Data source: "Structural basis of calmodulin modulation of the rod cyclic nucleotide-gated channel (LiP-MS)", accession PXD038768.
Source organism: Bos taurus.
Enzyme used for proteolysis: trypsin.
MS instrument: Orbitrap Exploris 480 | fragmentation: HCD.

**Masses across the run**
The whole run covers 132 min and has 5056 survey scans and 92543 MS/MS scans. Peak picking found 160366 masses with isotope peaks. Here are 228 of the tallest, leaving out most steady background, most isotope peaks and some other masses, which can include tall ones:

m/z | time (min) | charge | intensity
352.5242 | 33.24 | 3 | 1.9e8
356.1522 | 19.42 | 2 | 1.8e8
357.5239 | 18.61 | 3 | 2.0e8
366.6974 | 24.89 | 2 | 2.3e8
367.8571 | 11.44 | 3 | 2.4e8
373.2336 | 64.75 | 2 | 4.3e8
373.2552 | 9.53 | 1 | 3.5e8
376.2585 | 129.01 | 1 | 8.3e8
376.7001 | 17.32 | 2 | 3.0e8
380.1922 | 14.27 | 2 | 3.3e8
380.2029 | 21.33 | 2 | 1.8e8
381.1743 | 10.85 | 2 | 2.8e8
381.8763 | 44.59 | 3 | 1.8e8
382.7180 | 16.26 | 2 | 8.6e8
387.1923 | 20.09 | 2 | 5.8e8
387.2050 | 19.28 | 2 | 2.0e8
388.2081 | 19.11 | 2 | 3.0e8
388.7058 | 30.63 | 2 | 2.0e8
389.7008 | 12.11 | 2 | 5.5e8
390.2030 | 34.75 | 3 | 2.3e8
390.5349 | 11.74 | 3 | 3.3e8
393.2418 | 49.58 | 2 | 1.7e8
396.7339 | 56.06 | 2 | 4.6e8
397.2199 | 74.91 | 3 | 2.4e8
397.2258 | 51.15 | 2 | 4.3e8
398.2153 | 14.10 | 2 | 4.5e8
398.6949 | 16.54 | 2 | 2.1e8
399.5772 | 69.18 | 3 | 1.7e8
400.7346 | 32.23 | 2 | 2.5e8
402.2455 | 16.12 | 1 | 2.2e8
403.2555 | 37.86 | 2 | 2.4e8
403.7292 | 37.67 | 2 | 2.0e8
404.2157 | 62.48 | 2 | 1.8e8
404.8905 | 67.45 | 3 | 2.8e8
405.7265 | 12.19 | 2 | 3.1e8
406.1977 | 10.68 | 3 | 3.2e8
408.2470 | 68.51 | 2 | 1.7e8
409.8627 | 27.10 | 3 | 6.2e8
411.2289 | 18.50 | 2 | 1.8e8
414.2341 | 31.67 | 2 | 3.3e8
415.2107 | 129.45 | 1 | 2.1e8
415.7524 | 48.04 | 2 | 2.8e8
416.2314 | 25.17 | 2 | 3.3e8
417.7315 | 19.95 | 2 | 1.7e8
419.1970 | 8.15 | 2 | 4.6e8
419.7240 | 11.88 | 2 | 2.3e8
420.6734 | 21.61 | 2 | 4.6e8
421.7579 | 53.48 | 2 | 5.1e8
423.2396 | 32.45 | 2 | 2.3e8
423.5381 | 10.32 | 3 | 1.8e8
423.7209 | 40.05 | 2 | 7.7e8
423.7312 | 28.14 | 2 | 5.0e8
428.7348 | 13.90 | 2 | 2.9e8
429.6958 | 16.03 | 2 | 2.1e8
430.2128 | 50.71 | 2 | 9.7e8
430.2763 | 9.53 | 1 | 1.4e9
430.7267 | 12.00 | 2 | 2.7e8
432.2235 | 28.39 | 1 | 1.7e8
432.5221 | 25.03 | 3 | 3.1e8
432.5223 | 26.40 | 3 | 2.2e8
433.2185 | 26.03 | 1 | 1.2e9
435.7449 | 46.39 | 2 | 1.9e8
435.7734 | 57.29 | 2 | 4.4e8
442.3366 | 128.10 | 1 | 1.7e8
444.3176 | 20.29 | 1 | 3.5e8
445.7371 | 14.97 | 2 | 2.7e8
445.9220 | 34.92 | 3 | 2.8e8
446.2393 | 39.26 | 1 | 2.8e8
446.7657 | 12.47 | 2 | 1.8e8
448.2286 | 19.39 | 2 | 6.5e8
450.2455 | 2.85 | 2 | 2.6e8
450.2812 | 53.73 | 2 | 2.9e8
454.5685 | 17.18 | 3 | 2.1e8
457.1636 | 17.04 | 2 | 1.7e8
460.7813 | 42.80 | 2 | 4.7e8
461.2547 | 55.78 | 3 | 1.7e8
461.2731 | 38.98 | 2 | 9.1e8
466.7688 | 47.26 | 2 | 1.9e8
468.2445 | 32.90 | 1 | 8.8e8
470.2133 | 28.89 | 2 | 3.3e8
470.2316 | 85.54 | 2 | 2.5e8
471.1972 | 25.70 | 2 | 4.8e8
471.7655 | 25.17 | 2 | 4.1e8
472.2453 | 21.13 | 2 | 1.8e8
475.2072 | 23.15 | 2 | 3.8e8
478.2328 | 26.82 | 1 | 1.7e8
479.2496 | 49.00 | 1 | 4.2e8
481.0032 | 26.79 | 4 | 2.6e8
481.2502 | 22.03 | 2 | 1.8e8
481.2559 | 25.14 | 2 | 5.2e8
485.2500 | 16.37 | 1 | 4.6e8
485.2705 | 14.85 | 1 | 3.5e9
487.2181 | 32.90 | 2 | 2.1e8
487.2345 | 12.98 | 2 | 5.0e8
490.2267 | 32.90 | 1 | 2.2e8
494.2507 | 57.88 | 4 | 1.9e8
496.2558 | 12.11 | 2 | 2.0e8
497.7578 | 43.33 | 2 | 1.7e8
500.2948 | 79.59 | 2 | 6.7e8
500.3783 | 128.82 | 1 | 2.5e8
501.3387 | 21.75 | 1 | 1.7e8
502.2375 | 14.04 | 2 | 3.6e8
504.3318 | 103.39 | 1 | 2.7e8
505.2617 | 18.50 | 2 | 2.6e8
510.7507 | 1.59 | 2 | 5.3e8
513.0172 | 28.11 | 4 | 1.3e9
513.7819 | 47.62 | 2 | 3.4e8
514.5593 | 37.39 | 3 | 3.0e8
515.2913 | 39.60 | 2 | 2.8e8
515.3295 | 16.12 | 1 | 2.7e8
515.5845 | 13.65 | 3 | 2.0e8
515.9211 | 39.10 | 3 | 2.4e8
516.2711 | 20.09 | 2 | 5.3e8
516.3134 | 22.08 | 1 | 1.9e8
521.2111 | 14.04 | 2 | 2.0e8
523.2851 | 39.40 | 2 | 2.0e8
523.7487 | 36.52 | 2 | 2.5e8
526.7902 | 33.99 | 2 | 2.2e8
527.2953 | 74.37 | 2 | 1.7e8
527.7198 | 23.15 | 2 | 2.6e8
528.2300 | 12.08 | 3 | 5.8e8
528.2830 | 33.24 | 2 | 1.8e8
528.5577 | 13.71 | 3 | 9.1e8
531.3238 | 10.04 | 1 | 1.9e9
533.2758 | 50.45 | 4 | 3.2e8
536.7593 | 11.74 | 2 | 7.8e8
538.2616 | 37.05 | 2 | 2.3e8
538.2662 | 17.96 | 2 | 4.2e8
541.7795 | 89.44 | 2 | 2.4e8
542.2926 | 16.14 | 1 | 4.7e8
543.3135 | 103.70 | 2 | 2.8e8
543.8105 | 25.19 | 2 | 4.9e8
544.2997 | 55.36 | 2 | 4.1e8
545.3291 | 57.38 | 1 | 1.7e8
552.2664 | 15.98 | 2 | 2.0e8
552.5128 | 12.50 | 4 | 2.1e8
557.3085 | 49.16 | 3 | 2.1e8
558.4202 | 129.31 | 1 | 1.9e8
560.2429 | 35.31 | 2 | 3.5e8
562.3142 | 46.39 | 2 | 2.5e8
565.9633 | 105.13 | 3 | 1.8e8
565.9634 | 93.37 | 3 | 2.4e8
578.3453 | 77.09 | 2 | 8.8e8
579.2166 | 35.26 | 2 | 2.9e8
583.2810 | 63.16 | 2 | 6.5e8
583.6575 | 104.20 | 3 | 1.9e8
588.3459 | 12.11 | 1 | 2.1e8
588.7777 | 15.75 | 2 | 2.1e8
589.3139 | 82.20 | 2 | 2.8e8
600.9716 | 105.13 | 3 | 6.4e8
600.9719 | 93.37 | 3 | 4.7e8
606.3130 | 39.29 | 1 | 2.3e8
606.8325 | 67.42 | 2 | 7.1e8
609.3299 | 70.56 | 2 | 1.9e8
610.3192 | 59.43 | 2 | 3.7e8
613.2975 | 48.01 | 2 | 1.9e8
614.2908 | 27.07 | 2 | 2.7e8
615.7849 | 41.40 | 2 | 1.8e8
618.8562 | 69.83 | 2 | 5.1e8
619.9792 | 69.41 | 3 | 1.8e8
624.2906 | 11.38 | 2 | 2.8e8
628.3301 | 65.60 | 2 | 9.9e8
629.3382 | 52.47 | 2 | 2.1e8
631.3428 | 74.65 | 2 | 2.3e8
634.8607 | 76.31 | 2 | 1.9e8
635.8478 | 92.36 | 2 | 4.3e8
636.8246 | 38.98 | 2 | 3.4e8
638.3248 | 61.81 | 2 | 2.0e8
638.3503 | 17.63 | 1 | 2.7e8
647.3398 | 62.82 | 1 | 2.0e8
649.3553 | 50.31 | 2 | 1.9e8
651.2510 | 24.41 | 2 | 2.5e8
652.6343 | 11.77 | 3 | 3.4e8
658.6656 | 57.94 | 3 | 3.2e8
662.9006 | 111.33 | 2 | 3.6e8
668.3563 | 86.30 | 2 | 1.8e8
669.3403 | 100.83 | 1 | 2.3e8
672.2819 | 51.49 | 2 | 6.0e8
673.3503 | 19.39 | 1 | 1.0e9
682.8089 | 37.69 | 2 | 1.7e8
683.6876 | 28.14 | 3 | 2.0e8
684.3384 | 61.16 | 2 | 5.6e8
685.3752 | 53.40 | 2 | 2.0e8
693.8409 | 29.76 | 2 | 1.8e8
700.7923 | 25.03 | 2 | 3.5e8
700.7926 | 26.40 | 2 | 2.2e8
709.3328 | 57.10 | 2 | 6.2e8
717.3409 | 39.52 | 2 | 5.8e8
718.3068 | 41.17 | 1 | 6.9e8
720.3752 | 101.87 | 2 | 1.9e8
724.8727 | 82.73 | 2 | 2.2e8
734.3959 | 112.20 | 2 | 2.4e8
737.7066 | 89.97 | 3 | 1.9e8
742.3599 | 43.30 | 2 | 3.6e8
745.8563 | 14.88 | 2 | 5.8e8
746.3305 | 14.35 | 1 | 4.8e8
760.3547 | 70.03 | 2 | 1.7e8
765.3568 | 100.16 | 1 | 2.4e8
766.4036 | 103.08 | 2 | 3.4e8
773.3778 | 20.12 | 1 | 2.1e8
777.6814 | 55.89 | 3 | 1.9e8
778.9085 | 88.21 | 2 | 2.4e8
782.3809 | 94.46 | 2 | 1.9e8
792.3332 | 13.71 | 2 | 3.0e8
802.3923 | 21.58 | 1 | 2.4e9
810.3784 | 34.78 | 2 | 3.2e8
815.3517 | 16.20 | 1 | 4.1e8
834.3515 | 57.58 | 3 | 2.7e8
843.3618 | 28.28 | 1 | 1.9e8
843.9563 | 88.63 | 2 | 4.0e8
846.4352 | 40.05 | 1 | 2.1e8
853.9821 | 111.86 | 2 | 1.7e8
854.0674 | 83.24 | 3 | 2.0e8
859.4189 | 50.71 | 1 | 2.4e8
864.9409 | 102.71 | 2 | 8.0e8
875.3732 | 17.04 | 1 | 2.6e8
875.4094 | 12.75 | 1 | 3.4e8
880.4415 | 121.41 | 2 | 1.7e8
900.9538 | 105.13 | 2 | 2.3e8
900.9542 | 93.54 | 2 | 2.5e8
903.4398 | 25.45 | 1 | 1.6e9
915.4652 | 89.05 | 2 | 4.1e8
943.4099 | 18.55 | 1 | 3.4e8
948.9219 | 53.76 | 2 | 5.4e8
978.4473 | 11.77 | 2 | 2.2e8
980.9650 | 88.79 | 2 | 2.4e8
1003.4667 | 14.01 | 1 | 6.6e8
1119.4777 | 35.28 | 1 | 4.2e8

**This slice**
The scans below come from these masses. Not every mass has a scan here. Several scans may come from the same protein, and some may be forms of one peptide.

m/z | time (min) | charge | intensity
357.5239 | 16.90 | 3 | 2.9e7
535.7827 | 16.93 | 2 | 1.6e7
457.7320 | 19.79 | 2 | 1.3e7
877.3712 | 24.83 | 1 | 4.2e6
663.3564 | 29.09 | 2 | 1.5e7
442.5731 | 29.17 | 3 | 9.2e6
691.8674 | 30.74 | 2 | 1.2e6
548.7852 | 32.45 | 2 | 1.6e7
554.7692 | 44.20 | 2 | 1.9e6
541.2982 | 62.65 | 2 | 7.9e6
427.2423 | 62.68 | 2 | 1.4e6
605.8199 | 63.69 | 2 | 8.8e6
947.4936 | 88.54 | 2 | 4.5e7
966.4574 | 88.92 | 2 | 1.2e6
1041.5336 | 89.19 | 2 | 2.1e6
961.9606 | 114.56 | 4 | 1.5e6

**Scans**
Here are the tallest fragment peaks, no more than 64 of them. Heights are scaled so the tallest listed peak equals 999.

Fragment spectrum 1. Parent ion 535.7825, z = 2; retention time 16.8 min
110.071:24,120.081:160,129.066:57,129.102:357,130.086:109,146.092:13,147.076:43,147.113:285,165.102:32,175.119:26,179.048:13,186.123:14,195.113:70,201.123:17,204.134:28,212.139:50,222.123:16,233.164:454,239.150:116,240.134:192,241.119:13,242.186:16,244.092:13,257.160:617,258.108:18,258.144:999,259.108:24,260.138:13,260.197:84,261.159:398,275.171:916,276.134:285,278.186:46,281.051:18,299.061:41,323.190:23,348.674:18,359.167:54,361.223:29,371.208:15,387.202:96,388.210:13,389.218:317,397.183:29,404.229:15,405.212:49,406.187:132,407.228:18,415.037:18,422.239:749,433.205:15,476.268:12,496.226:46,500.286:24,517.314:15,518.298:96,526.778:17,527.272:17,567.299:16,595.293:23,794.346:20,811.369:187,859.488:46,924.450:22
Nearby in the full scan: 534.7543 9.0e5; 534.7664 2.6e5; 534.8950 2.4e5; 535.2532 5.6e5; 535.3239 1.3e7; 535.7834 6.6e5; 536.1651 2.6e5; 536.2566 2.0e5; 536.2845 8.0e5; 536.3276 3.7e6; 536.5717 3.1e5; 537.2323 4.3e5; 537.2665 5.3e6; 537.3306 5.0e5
Putative peptide: RSDHVTDLK (90%)
Peaks accounted for:
  110.071 imm. H
  129.102 y1-H2O
  130.086 y1-NH3
  147.113 y1
  242.186 y2-H2O
  260.197 y2
  348.674 b6^2
  359.167 b3
  397.183 b7-H2O^2
  405.212 y7-H2O^2
  406.187 b7^2
  476.268 y4
  496.226 b4
  526.778 precursor-H2O^2
  527.272 precursor-NH3^2
  567.299 a5
  595.293 b5
  794.346 b7-NH3
  811.369 b7
  924.450 b8

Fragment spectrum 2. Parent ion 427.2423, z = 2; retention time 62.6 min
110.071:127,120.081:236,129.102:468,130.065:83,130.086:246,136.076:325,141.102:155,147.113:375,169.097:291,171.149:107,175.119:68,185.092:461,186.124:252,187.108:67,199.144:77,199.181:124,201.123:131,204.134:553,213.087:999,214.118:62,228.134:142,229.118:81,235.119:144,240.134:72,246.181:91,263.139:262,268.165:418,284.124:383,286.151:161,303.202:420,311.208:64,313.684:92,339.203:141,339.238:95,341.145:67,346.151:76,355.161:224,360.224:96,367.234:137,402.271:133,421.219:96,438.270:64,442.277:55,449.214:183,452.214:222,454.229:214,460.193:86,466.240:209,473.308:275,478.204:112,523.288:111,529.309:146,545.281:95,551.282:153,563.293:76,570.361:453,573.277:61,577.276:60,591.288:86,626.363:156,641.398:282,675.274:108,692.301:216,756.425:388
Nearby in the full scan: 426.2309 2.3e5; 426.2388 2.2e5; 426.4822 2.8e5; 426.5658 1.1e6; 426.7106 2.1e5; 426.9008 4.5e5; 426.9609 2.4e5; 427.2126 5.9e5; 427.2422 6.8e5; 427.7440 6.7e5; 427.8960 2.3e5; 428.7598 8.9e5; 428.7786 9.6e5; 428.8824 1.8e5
Putative peptide: PDAPAVVGK (99%)
Peaks accounted for:
  129.102 y1-H2O
  130.086 y1-NH3
  141.102 internal AP-CO
  147.113 y1
  169.097 internal AP
  171.149 internal VV-CO
  185.092 a2
  186.124 y2-H2O
  187.108 y2-NH3
  199.144 internal VV
  204.134 y2
  213.087 b2
  240.134 internal APA
  268.165 internal PAV
  284.124 b3
  303.202 y3
  339.203 internal APAV
  355.161 internal DAPA
  367.234 internal PAVV
  402.271 y4
  452.214 b5
  473.308 y5
  523.288 a6
  551.282 b6
  570.361 y6
  641.398 y7
  756.425 y8

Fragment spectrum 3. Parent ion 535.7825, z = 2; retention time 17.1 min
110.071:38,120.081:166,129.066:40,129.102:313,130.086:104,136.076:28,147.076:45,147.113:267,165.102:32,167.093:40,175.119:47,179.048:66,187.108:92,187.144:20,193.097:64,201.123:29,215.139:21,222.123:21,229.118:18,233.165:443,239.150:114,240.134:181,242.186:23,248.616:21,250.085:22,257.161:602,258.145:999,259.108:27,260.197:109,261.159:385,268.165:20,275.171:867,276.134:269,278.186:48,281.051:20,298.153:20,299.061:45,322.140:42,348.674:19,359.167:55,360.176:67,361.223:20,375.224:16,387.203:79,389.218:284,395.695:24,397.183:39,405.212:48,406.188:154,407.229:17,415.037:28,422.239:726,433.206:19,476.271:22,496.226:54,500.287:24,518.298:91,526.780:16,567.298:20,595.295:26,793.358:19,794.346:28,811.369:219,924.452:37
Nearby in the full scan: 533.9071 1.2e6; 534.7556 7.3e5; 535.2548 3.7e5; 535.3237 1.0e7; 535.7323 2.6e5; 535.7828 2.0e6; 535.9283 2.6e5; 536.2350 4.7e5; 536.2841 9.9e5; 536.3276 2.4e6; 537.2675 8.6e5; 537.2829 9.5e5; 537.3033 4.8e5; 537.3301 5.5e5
The same precursor as scan 1 and at about the same time. Shared peaks include scan 1's b5, b6^2, b7, b7^2, b8, y1, y2 and y4.
Putative peptide: RSDHVTDLK (99%)
Peaks accounted for:
  110.071 imm. H
  129.102 y1-H2O
  130.086 y1-NH3
  147.113 y1
  242.186 y2-H2O
  248.616 b4^2
  260.197 y2
  298.153 b5^2
  348.674 b6^2
  359.167 b3
  375.224 y3
  397.183 b7-H2O^2
  405.212 y7-H2O^2
  406.188 b7^2
  476.271 y4
  496.226 b4
  526.780 precursor-H2O^2
  567.298 a5
  595.295 b5
  793.358 b7-H2O
  794.346 b7-NH3
  811.369 b7
  924.452 b8

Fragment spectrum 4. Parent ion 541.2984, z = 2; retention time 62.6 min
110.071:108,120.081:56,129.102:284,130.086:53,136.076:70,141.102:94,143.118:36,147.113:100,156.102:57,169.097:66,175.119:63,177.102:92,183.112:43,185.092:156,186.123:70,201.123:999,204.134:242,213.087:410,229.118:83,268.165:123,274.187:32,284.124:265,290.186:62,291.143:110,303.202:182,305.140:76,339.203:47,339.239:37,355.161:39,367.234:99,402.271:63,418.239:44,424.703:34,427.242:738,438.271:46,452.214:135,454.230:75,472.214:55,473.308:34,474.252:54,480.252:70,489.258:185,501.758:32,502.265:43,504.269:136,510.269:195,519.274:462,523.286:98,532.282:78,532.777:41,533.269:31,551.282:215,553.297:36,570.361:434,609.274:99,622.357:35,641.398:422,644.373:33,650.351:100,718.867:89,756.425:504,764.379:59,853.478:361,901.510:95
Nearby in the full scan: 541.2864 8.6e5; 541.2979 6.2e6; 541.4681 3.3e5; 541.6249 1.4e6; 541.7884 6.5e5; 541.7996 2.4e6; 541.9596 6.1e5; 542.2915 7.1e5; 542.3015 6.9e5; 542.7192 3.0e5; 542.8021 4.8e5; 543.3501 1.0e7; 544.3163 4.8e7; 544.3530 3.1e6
Relative to scan 2, the neutral mass is about 228.11 Da heavier. The two peak together, so the shorter may have broken off the longer in the ion source. The peaks in common include that scan's y1, y2, y3, y4, y5, y6, y7 and y8.
Putative peptide: DIPDAPAVVGK (99%)
Peaks accounted for:
  129.102 y1-H2O
  130.086 y1-NH3
  141.102 internal AP-CO
  147.113 y1
  169.097 internal AP
  185.092 internal PD-CO
  186.123 y2-H2O
  201.123 a2
  204.134 y2
  213.087 internal PD
  229.118 b2
  268.165 internal PAV
  284.124 internal PDA
  303.202 y3
  339.203 internal APAV
  355.161 internal DAPA
  367.234 internal PAVV
  402.271 y4
  418.239 y9-H2O^2
  427.242 y9^2
  452.214 internal PDAPA
  473.308 y5
  551.282 internal PDAPAV
  570.361 y6
  641.398 y7
  756.425 y8
  853.478 y9

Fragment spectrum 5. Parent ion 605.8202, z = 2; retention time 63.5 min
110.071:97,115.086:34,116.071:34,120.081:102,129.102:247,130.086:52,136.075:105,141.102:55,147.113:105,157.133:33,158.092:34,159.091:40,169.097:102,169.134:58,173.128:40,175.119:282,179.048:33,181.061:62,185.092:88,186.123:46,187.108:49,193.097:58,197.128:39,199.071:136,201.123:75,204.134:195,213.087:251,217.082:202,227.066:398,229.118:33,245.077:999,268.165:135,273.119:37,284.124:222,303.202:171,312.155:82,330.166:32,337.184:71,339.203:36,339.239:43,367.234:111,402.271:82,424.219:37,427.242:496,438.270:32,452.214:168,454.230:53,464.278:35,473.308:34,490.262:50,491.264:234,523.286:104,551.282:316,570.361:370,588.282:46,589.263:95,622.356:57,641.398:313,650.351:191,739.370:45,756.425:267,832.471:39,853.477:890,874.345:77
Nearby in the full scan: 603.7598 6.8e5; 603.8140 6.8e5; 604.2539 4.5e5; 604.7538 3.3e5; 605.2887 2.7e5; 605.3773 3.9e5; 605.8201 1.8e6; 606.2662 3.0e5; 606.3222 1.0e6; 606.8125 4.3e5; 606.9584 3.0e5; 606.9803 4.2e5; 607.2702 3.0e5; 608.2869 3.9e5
Compared with scan 4, this peptide measures about 129.04 Da heavier. Recurring here: that scan's y3, y4, y5, y6, y7, y8, y9 and y9^2.
Putative peptide: EDIPDAPAVVGK (99%)
Peaks accounted for:
  129.102 y1-H2O
  130.086 y1-NH3
  141.102 internal AP-CO
  147.113 y1
  169.097 internal AP
  185.092 internal PD-CO
  186.123 y2-H2O
  187.108 y2-NH3
  201.123 internal DI-CO
  204.134 y2
  213.087 internal PD
  217.082 a2
  227.066 b2-H2O
  229.118 internal DI
  245.077 b2
  268.165 internal PAV
  284.124 internal PDA
  303.202 y3
  330.166 a3
  339.203 internal APAV
  367.234 internal PAVV
  402.271 y4
  427.242 y9^2
  452.214 internal PDAPA
  473.308 y5
  551.282 internal PDAPAV
  570.361 y6
  641.398 y7
  756.425 y8
  853.477 y9

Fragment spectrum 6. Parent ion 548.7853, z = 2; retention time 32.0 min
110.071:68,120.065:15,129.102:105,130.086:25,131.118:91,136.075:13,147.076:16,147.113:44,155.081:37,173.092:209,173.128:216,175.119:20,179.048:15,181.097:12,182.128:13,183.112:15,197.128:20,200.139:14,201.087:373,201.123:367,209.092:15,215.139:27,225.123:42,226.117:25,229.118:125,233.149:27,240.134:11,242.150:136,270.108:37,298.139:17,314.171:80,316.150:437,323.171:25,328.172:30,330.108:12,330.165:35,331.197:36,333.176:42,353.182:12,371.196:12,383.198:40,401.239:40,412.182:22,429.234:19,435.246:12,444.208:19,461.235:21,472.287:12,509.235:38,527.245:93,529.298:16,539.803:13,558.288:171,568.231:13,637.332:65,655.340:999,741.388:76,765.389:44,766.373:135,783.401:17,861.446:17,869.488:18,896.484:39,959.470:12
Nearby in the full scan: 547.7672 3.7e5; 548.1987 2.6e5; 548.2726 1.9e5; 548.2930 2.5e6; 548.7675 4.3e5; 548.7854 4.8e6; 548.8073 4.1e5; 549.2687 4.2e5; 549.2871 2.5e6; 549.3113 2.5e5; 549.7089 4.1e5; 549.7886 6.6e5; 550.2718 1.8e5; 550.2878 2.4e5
Putative peptide: AELQPPQGEK (99%)
Peaks accounted for:
  129.102 y1-H2O
  130.086 y1-NH3
  147.113 y1
  173.092 a2
  201.087 b2
  226.117 internal QP
  242.150 internal LQ
  314.171 b3
  316.150 y3-NH3
  323.171 internal QPP
  328.172 y6^2
  333.176 y3
  383.198 y7-H2O^2
  412.182 internal PQGE
  444.208 y4-NH3
  461.235 y4
  509.235 internal PPQGE
  558.288 y5
  637.332 y6-H2O
  655.340 y6
  765.389 y7-H2O
  766.373 y7-NH3
  783.401 y7
  896.484 y8

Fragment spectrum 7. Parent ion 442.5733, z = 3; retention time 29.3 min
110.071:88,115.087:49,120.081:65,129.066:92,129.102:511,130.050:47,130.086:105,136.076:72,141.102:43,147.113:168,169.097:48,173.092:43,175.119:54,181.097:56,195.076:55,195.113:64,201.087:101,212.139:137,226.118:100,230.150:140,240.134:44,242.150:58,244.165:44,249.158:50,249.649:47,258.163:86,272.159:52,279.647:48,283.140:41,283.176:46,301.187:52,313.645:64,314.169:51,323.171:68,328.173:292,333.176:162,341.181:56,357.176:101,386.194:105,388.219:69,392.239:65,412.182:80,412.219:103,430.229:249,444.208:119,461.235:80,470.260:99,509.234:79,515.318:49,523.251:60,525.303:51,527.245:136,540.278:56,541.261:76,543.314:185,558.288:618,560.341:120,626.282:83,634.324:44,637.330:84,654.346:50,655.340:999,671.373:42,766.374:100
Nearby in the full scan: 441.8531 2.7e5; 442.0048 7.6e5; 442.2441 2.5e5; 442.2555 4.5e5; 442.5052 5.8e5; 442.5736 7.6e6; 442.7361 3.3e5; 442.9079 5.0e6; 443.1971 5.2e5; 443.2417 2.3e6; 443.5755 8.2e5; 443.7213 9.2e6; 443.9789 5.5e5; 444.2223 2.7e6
Against scan 6, the neutral mass is about 229.14 Da heavier. Shared peaks include that scan's y1, y3, y4, y5, y6 and y6^2. Shifted by that mass: scan 6's b2 to 430.229 (b4 here), b3 to 543.314 (b5 here).
Putative peptide: TKAELQPPQGEK (99%)
Peaks accounted for:
  129.102 y1-H2O
  130.086 y1-NH3
  147.113 y1
  173.092 internal AE-CO
  195.113 internal PP
  201.087 internal AE
  212.139 b2-H2O
  226.118 internal QP
  230.150 b2
  242.150 internal LQ
  272.159 b5^2
  279.647 y5^2
  283.140 internal PQG
  283.176 b3-H2O
  301.187 b3
  314.169 internal AEL
  323.171 internal QPP
  328.173 y6^2
  333.176 y3
  412.182 internal PQGE
  412.219 b4-H2O
  430.229 b4
  444.208 y4-NH3
  461.235 y4
  509.234 internal PPQGE
  515.318 a5
  525.303 b5-H2O
  540.278 y5-H2O
  541.261 y5-NH3
  543.314 b5
  558.288 y5
  637.330 y6-H2O
  654.346 b6-NH3
  655.340 y6
  671.373 b6
  766.374 y7-NH3

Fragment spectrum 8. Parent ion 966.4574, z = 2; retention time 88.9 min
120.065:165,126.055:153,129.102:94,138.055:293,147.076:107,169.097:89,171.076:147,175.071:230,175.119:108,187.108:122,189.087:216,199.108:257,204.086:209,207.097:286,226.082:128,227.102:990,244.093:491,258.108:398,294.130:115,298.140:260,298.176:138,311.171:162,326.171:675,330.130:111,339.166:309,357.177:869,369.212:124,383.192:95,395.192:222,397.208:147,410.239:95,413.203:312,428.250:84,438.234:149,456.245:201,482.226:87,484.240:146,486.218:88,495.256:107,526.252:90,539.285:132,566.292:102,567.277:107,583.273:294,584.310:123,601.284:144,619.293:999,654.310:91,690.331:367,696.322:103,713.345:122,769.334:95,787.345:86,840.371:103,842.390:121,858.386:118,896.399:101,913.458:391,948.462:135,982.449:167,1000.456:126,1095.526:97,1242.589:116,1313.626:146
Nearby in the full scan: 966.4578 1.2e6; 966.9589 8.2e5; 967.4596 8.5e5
Putative peptide: ENLVGAEEASLEAPEVSST (99%)
Peaks accounted for:
  120.065 y1
  147.076 internal SS-CO
  169.097 internal AP
  175.071 internal SS
  187.108 internal VS
  189.087 y2-H2O
  199.108 internal PE-CO
  207.097 y2
  226.082 b2-H2O
  227.102 internal PE
  244.093 b2
  258.108 internal GAE
  294.130 y3
  298.140 internal EAP
  326.171 internal PEV
  330.130 internal AEE
  339.166 b3-H2O
  357.177 b3
  397.208 internal APEV
  413.203 internal PEVS
  428.250 a4
  438.234 b4-H2O
  456.245 b4
  495.256 b5-H2O
  566.292 b6-H2O
  567.277 b6-NH3
  584.310 b6
  601.284 y6-H2O
  619.293 y6
  690.331 y7
  696.322 b7-NH3
  713.345 b7
  842.390 b8
  896.399 b9-NH3
  982.449 b10-H2O
  1000.456 b10
  1095.526 b11-H2O
  1242.589 b12
  1313.626 b13

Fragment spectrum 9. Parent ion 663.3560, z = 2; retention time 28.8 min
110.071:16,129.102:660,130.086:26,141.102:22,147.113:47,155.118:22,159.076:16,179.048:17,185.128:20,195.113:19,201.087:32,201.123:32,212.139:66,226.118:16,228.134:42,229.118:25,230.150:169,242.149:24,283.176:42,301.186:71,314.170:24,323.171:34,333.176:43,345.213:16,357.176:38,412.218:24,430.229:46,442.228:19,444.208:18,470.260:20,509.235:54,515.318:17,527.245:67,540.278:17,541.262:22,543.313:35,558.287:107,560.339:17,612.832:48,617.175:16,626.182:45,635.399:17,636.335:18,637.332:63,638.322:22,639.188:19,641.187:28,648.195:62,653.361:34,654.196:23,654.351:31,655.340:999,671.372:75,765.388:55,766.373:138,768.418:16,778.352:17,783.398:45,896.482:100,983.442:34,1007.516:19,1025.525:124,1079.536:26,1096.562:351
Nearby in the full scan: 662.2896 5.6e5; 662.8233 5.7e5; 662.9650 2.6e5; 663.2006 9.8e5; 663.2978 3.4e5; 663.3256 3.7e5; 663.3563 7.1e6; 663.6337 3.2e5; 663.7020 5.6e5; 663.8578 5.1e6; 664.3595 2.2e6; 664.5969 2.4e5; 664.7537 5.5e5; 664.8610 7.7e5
Same neutral mass as scan 7, in a different charge state and at about the same time. Recurring here: that scan's b3, b4, b5, b6, y1, y3, y5 and y6.
Putative peptide: TKAELQPPQGEK (99%)
Peaks accounted for:
  129.102 y1-H2O
  130.086 y1-NH3
  147.113 y1
  195.113 internal PP
  201.087 internal AE
  212.139 b2-H2O
  226.118 internal QP
  230.150 b2
  242.149 internal LQ
  283.176 b3-H2O
  301.186 b3
  314.170 internal AEL
  323.171 internal QPP
  333.176 y3
  412.218 b4-H2O
  430.229 b4
  442.228 internal AELQ
  444.208 y4-NH3
  509.235 internal PPQGE
  515.318 a5
  540.278 y5-H2O
  541.262 y5-NH3
  543.313 b5
  558.287 y5
  612.832 y11^2
  637.332 y6-H2O
  653.361 b6-H2O
  654.351 precursor-H2O^2
  655.340 y6
  671.372 b6
  765.388 y7-H2O
  766.373 y7-NH3
  768.418 b7
  783.398 y7
  896.482 y8
  1007.516 y9-H2O
  1025.525 y9
  1079.536 y10-NH3
  1096.562 y10

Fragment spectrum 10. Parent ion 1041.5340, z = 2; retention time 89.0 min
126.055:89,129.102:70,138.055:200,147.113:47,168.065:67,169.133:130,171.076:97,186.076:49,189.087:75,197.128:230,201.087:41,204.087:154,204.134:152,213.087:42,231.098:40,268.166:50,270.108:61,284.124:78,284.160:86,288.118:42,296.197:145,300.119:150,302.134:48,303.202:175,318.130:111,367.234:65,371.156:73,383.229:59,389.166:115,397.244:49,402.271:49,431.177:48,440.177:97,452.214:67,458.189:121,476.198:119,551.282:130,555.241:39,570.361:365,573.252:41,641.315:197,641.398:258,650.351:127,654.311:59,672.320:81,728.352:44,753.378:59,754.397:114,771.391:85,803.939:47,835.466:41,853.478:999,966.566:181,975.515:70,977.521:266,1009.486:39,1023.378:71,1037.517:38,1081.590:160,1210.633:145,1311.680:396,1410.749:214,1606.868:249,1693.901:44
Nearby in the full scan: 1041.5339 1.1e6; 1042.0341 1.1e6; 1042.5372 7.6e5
Against scan 5, this peptide measures about 871.43 Da heavier. Recurring here: scan 5's y1, y2, y3, y4, y6, y7 and y9.
Putative peptide: STEASPVVTEDIPDAPAVVGK (99%)
Peaks accounted for:
  129.102 y1-H2O
  147.113 y1
  169.133 internal PV-CO
  171.076 b2-H2O
  189.087 b2
  197.128 internal PV
  201.087 internal EA
  204.134 y2
  213.087 internal PD
  231.098 internal TE
  268.166 internal PAV
  270.108 internal EAS-H2O
  284.124 internal PDA
  284.160 internal SPV
  288.118 internal EAS
  296.197 internal PVV
  300.119 b3-H2O
  302.134 internal TEA
  303.202 y3
  318.130 b3
  367.234 internal PAVV
  371.156 b4-H2O
  383.229 internal SPVV
  389.166 b4
  397.244 internal PVVT
  402.271 y4
  452.214 internal PDAPA
  458.189 b5-H2O
  476.198 b5
  551.282 internal PDAPAV
  555.241 b6-H2O
  570.361 y6
  573.252 b6
  641.315 internal PVVTED
  641.398 y7
  654.311 b7-H2O
  672.320 b7
  753.378 b8-H2O
  771.391 b8
  803.939 y16^2
  835.466 y9-H2O
  853.478 y9
  966.566 y10
  1081.590 y11
  1210.633 y12
  1311.680 y13
  1410.749 y14
  1606.868 y16
  1693.901 y17

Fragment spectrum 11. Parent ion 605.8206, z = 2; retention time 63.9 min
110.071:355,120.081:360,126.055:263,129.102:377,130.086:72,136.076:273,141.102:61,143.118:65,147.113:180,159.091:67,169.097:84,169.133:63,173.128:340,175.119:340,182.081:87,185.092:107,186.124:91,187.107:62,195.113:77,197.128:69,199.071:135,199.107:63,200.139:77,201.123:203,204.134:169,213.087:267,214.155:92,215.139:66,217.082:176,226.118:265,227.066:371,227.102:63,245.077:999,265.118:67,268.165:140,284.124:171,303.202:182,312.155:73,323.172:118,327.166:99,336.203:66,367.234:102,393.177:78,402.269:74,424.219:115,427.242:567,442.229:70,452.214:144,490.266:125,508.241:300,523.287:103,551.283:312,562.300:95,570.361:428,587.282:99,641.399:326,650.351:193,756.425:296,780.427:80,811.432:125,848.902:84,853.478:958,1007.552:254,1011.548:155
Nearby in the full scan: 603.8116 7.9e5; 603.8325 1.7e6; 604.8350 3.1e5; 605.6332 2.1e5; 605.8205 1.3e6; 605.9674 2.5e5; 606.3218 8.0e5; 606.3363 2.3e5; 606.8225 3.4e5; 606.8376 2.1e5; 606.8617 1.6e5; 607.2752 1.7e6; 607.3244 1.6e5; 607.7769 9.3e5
The same precursor as scan 5 and at about the same time. The peaks in common include scan 5's y2, y3, y4, y6, y7, y8, y9 and y9^2.
Putative peptide: EDIPDAPAVVGK (99%)
Peaks accounted for:
  129.102 y1-H2O
  130.086 y1-NH3
  147.113 y1
  186.124 y2-H2O
  187.107 y2-NH3
  204.134 y2
  217.082 a2
  227.066 b2-H2O
  245.077 b2
  268.165 internal PAV
  284.124 internal PDA
  303.202 y3
  367.234 internal PAVV
  402.269 y4
  427.242 y9^2
  452.214 internal PDAPA
  551.283 internal PDAPAV
  570.361 y6
  641.399 y7
  756.425 y8
  853.478 y9

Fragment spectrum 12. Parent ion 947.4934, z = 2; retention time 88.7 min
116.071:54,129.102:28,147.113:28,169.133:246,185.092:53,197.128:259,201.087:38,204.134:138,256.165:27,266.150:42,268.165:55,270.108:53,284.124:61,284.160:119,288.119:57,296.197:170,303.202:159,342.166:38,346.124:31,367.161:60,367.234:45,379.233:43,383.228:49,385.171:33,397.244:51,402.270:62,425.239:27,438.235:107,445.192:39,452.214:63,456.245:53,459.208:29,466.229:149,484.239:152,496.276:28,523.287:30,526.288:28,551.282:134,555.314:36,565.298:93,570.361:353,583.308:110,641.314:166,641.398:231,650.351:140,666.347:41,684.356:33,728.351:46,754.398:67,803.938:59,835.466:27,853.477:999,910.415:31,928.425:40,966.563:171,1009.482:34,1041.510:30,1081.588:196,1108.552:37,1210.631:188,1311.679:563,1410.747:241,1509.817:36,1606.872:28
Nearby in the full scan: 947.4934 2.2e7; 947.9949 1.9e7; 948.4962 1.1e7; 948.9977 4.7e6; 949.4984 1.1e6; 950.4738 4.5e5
Compared with scan 10, the neutral mass is about 188.08 Da lighter. The peaks in common include that scan's y9, y10, y11, y12, y13, y14, y16 and y16^2. Shifted by that mass: scan 10's b4 to 201.087 (b2 here), b5 to 288.119 (b3 here), b6 to 385.171 (b4 here), b7 to 484.239 (b5 here), b8 to 583.308 (b6 here).
Putative peptide: EASPVVTEDIPDAPAVVGK (99%)
Peaks accounted for:
  129.102 y1-H2O
  147.113 y1
  169.133 internal PV-CO
  185.092 internal SP
  197.128 internal PV
  201.087 b2
  204.134 y2
  256.165 internal VVG
  266.150 internal SPV-H2O
  268.165 internal PAV
  270.108 b3-H2O
  284.124 internal PDA
  284.160 internal SPV
  288.119 b3
  296.197 internal PVV
  303.202 y3
  346.124 internal TED
  367.161 b4-H2O
  367.234 internal PAVV
  383.228 internal SPVV
  385.171 b4
  397.244 internal PVVT
  402.270 y4
  445.192 internal VTED
  452.214 internal PDAPA
  456.245 a5
  459.208 internal TEDI
  466.229 b5-H2O
  484.239 b5
  526.288 internal PVVTE
  551.282 internal PDAPAV
  555.314 a6
  565.298 b6-H2O
  570.361 y6
  583.308 b6
  641.314 internal PVVTED
  641.398 y7
  666.347 b7-H2O
  684.356 b7
  803.938 y16^2
  835.466 y9-H2O
  853.477 y9
  910.415 b9-H2O
  928.425 b9
  966.563 y10
  1041.510 b10
  1081.588 y11
  1210.631 y12
  1311.679 y13
  1410.747 y14
  1509.817 y15
  1606.872 y16

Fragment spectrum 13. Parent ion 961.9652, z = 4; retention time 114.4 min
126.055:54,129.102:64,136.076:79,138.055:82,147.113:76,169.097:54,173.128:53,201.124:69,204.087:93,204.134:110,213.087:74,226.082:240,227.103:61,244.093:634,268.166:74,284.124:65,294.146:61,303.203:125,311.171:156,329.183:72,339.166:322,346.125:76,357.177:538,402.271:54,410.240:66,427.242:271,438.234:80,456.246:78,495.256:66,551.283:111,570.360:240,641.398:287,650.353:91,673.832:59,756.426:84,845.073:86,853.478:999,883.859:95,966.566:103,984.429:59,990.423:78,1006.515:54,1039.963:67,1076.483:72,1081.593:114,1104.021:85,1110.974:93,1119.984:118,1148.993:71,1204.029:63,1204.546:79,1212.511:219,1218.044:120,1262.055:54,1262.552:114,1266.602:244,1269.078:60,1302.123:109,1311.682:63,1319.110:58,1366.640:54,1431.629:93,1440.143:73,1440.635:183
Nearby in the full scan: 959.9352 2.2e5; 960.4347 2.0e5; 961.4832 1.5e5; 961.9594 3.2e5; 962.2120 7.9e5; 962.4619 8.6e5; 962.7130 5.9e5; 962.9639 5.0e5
Putative peptide: ENLVGAEEASLEAPEVSSTEASPVVTEDIPDAPAVVGK + a potassium ion in place of a proton (+37.956 Da) (site open) (40%) or another sequence or form (60%)
Peaks accounted for:
  129.102 y1-H2O
  147.113 y1
  169.097 internal AP
  173.128 internal SL-CO
  201.124 internal SL
  204.134 y2
  213.087 internal PD
  226.082 b2-H2O
  227.103 internal PE
  244.093 b2
  268.166 internal PAV
  284.124 internal PDA
  303.203 y3
  329.183 a3
  339.166 b3-H2O
  346.125 internal TED
  357.177 b3
  402.271 y4
  427.242 y9^2
  438.234 b4-H2O
  456.246 b4
  495.256 b5-H2O
  551.283 internal PDAPAV
  570.360 y6
  641.398 y7
  756.426 y8
  853.478 y9
  966.566 y10
  1081.593 y11
  1104.021 y22^2
  1266.602 y25^2
  1302.123 y26^2
  1311.682 y13
  1366.640 y27^2

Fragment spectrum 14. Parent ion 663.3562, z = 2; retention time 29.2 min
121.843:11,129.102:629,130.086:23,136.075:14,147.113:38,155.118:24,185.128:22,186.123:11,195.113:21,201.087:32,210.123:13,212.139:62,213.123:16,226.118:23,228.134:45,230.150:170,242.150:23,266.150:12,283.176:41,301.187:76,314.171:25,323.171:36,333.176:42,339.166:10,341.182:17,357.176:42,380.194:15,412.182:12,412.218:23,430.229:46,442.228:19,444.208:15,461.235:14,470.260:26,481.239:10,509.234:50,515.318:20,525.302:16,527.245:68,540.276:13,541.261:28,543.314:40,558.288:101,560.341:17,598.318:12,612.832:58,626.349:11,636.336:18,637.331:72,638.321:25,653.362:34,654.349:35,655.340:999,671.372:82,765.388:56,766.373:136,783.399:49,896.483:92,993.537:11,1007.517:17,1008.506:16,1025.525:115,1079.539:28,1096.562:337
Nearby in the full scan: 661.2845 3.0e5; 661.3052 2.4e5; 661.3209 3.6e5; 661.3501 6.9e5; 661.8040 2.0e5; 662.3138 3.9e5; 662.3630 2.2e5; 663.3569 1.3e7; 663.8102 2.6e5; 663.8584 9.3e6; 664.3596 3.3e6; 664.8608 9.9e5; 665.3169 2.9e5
Same neutral mass as scan 7, at another charge and at about the same time. Shared peaks include scan 7's b4, b5, b6, y1, y3, y4, y5 and y6.
Putative peptide: TKAELQPPQGEK (99%)
Peaks accounted for:
  129.102 y1-H2O
  130.086 y1-NH3
  147.113 y1
  195.113 internal PP
  201.087 internal AE
  212.139 b2-H2O
  213.123 b2-NH3
  226.118 internal QP
  230.150 b2
  242.150 internal LQ
  283.176 b3-H2O
  301.187 b3
  314.171 internal AEL
  323.171 internal QPP
  333.176 y3
  380.194 internal PPQG
  412.182 internal PQGE
  412.218 b4-H2O
  430.229 b4
  442.228 internal AELQ
  444.208 y4-NH3
  461.235 y4
  509.234 internal PPQGE
  515.318 a5
  525.302 b5-H2O
  540.276 y5-H2O
  541.261 y5-NH3
  543.314 b5
  558.288 y5
  612.832 y11^2
  637.331 y6-H2O
  653.362 b6-H2O
  654.349 precursor-H2O^2
  655.340 y6
  671.372 b6
  765.388 y7-H2O
  766.373 y7-NH3
  783.399 y7
  896.483 y8
  993.537 b9
  1007.517 y9-H2O
  1008.506 y9-NH3
  1025.525 y9
  1079.539 y10-NH3
  1096.562 y10

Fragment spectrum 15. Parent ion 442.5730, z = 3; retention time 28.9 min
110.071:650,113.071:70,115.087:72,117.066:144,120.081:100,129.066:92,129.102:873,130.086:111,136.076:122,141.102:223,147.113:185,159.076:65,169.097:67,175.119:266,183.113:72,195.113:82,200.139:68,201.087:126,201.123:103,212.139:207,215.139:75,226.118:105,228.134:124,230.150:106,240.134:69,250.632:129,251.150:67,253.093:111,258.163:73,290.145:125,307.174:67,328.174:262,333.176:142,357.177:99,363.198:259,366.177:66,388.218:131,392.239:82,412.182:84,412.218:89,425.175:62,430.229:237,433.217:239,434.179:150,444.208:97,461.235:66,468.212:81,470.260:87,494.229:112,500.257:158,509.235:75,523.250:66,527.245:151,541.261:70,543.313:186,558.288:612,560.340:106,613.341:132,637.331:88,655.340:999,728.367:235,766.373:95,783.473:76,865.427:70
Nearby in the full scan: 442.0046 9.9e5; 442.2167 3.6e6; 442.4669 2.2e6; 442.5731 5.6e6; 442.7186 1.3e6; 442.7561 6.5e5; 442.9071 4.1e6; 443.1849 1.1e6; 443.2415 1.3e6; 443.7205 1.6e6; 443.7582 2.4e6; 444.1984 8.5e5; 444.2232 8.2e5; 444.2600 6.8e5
The same neutral mass as scan 9, in a different charge state and at about the same time. The peaks in common include scan 9's b2, b4, b5, y1, y3, y5 and y6.
Putative peptide: TKAELQPPQGEK (99%)
Peaks accounted for:
  129.102 y1-H2O
  130.086 y1-NH3
  147.113 y1
  212.139 b2-H2O
  230.150 b2
  328.174 y6^2
  333.176 y3
  412.182 internal PQGE
  412.218 b4-H2O
  430.229 b4
  444.208 y4-NH3
  461.235 y4
  509.235 internal PPQGE
  541.261 y5-NH3
  543.313 b5
  558.288 y5
  637.331 y6-H2O
  655.340 y6
  766.373 y7-NH3

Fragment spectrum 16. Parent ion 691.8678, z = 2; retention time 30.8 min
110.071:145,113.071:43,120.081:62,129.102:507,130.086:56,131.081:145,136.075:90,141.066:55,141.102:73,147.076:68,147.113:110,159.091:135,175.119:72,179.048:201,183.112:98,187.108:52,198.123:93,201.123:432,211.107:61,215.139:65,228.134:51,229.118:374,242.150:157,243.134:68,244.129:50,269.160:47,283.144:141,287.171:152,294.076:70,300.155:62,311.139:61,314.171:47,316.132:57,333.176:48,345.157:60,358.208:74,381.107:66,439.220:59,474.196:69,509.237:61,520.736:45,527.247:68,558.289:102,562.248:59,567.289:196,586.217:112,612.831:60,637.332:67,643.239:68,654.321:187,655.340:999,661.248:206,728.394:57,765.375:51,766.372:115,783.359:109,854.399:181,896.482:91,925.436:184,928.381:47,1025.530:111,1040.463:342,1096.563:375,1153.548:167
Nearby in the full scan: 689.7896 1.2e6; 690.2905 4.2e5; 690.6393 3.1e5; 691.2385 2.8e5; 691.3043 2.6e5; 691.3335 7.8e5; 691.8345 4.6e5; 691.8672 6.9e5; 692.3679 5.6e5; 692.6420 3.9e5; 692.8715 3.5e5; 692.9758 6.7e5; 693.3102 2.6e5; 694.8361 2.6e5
Compared with scan 7, this peptide measures about 57.02 Da heavier. The peaks in common include scan 7's y1, y3, y5 and y6. Moved by the same mass: scan 7's b2 to 287.171, b3 to 358.208, b6 to 728.394.
Putative peptide: (cam)-TKAELQPPQGEK (75%) or another sequence or form (25%)
Peaks accounted for:
  129.102 y1-H2O
  130.086 y1-NH3
  131.081 a1
  147.113 y1
  269.160 b2-H2O
  287.171 b2
  314.171 internal AEL
  333.176 y3
  358.208 b3
  509.237 internal PPQGE
  558.289 y5
  612.831 y11^2
  637.332 y6-H2O
  655.340 y6
  728.394 b6
  766.372 y7-NH3
  896.482 y8
  1025.530 y9
  1096.563 y10

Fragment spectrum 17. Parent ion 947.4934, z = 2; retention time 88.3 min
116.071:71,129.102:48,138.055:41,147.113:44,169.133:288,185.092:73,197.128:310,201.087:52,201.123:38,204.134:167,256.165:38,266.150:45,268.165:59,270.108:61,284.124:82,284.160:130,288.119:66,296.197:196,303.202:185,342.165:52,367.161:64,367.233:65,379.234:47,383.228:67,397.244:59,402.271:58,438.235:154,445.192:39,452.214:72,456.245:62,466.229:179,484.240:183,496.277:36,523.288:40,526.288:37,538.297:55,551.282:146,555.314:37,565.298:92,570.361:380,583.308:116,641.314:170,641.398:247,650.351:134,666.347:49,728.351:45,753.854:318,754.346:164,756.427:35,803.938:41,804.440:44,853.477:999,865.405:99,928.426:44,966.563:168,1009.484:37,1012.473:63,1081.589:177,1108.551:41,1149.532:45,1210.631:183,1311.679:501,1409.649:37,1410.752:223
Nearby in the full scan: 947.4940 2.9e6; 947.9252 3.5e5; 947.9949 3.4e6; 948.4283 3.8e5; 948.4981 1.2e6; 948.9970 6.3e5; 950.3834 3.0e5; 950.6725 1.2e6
The same precursor as scan 12 and at about the same time. The peaks in common include scan 12's y7, y9, y10, y11, y12, y13, y14 and y16^2.
Putative peptide: EASPVVTEDIPDAPAVVGK (99%)
Peaks accounted for:
  129.102 y1-H2O
  147.113 y1
  169.133 internal PV-CO
  185.092 internal SP
  197.128 internal PV
  201.087 b2
  201.123 internal VT
  204.134 y2
  256.165 internal VVG
  266.150 internal SPV-H2O
  268.165 internal PAV
  270.108 b3-H2O
  284.124 internal PDA
  284.160 internal SPV
  288.119 b3
  296.197 internal PVV
  303.202 y3
  367.161 b4-H2O
  367.233 internal PAVV
  383.228 internal SPVV
  397.244 internal PVVT
  402.271 y4
  445.192 internal VTED
  452.214 internal PDAPA
  456.245 a5
  466.229 b5-H2O
  484.240 b5
  526.288 internal PVVTE
  551.282 internal PDAPAV
  555.314 a6
  565.298 b6-H2O
  570.361 y6
  583.308 b6
  641.314 internal PVVTED
  641.398 y7
  666.347 b7-H2O
  756.427 y8
  803.938 y16^2
  804.440 y16^2 isotope
  853.477 y9
  928.426 b9
  966.563 y10
  1081.589 y11
  1210.631 y12
  1311.679 y13
  1410.752 y14

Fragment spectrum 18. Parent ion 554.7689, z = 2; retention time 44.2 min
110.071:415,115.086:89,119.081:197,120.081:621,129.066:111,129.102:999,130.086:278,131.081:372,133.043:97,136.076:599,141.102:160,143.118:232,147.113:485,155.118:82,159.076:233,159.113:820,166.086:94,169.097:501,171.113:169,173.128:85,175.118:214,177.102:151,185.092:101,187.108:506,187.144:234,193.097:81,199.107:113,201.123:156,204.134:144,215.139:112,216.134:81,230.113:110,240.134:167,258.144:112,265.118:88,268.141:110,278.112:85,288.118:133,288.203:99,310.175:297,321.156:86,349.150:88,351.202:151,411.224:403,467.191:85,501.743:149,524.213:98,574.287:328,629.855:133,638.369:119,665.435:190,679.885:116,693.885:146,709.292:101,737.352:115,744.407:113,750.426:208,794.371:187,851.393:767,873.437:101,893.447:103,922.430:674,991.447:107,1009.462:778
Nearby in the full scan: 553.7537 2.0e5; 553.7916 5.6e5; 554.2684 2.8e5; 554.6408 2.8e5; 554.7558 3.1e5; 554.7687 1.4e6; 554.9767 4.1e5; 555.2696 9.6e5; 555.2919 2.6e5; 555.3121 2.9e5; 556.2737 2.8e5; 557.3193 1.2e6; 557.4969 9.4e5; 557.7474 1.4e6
Putative peptide: VSAGGYYTYK (99%)
Peaks accounted for:
  129.066 internal AG
  129.102 y1-H2O
  130.086 y1-NH3
  131.081 internal SA-CO
  136.076 imm. Y
  147.113 y1
  159.076 internal SA
  159.113 a2
  169.097 b2-H2O
  187.108 b2
  240.134 b3-H2O
  258.144 b3
  265.118 internal YT
  278.112 internal GGY
  310.175 y2
  349.150 internal AGGY
  411.224 y3
  574.287 y4
  737.352 y5
  794.371 y6
  851.393 y7
  922.430 y8
  991.447 y9-H2O
  1009.462 y9

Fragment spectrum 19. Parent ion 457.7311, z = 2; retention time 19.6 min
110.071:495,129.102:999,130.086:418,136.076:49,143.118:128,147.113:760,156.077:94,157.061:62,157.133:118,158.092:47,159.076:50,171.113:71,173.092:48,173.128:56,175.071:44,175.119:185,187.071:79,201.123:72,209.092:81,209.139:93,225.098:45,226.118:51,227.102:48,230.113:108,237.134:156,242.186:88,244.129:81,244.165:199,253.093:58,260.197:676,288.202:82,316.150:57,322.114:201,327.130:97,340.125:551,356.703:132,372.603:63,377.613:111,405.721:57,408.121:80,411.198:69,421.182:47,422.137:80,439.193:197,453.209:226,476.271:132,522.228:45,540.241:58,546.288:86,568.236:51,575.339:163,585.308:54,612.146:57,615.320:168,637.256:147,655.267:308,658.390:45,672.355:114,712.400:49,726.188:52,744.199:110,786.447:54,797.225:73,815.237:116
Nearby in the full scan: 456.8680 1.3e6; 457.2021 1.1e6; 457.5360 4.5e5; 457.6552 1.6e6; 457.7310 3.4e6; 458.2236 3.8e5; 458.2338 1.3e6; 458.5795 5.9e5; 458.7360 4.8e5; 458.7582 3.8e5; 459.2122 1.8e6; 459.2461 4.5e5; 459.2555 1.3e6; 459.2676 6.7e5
Relative to scan 1, this peptide measures about 156.10 Da lighter. The peaks in common include scan 1's y1, y2 and y4. Moved by the same mass: scan 1's b4 to 340.125 (b3 here), b5 to 439.193 (b4 here), b7 to 655.267 (b6 here).
Putative peptide: SDHVTDLK (99%)
Peaks accounted for:
  110.071 imm. H
  129.102 y1-H2O
  130.086 y1-NH3
  147.113 y1
  173.128 internal VT-CO
  175.071 a2
  201.123 internal VT
  209.139 internal HV-CO
  225.098 internal DH-CO
  237.134 internal HV
  242.186 y2-H2O
  253.093 internal DH
  260.197 y2
  316.150 internal VTD
  322.114 b3-H2O
  340.125 b3
  356.703 y6^2
  411.198 a4
  421.182 b4-H2O
  439.193 b4
  453.209 internal DHVT
  476.271 y4
  522.228 b5-H2O
  540.241 b5
  575.339 y5
  637.256 b6-H2O
  655.267 b6
  712.400 y6

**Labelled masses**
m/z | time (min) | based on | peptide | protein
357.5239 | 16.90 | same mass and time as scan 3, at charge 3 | RSDHVTDLK | MGARP
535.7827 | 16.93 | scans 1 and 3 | RSDHVTDLK | MGARP
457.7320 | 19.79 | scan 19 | SDHVTDLK | MGARP
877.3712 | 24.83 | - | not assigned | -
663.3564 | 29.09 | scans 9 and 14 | TKAELQPPQGEK | MGARP
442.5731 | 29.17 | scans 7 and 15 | TKAELQPPQGEK | MGARP
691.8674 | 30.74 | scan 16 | (cam)-TKAELQPPQGEK (uncertain) | MGARP, if the peptide is right
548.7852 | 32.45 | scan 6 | AELQPPQGEK | MGARP
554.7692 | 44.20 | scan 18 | VSAGGYYTYK | MGARP
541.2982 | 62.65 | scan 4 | DIPDAPAVVGK | MGARP
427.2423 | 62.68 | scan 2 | PDAPAVVGK | MGARP
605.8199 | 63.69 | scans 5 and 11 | EDIPDAPAVVGK | MGARP
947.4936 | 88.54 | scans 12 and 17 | EASPVVTEDIPDAPAVVGK | MGARP
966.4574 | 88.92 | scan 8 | ENLVGAEEASLEAPEVSST | MGARP
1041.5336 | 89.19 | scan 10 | STEASPVVTEDIPDAPAVVGK | MGARP
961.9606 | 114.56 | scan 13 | ENLVGAEEASLEAPEVSSTEASPVVTEDIPDAPAVVGK and a potassium ion in place of a proton (+37.956 Da), position not fixed by the fragments (only a guess) | MGARP, if the peptide is right

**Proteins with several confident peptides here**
- Scans 1, 2, 3, 4, 5, 6, 7, 8, 9, 10, 11, 12, 14, 15, 17, 18 and 19: 11 peptides of Protein MGARP (MGARP, A6QLZ1). These scans cover residues 56-65, 74-82 and 85-134 of its 240 residues. Scans 13 and 16 may belong here too.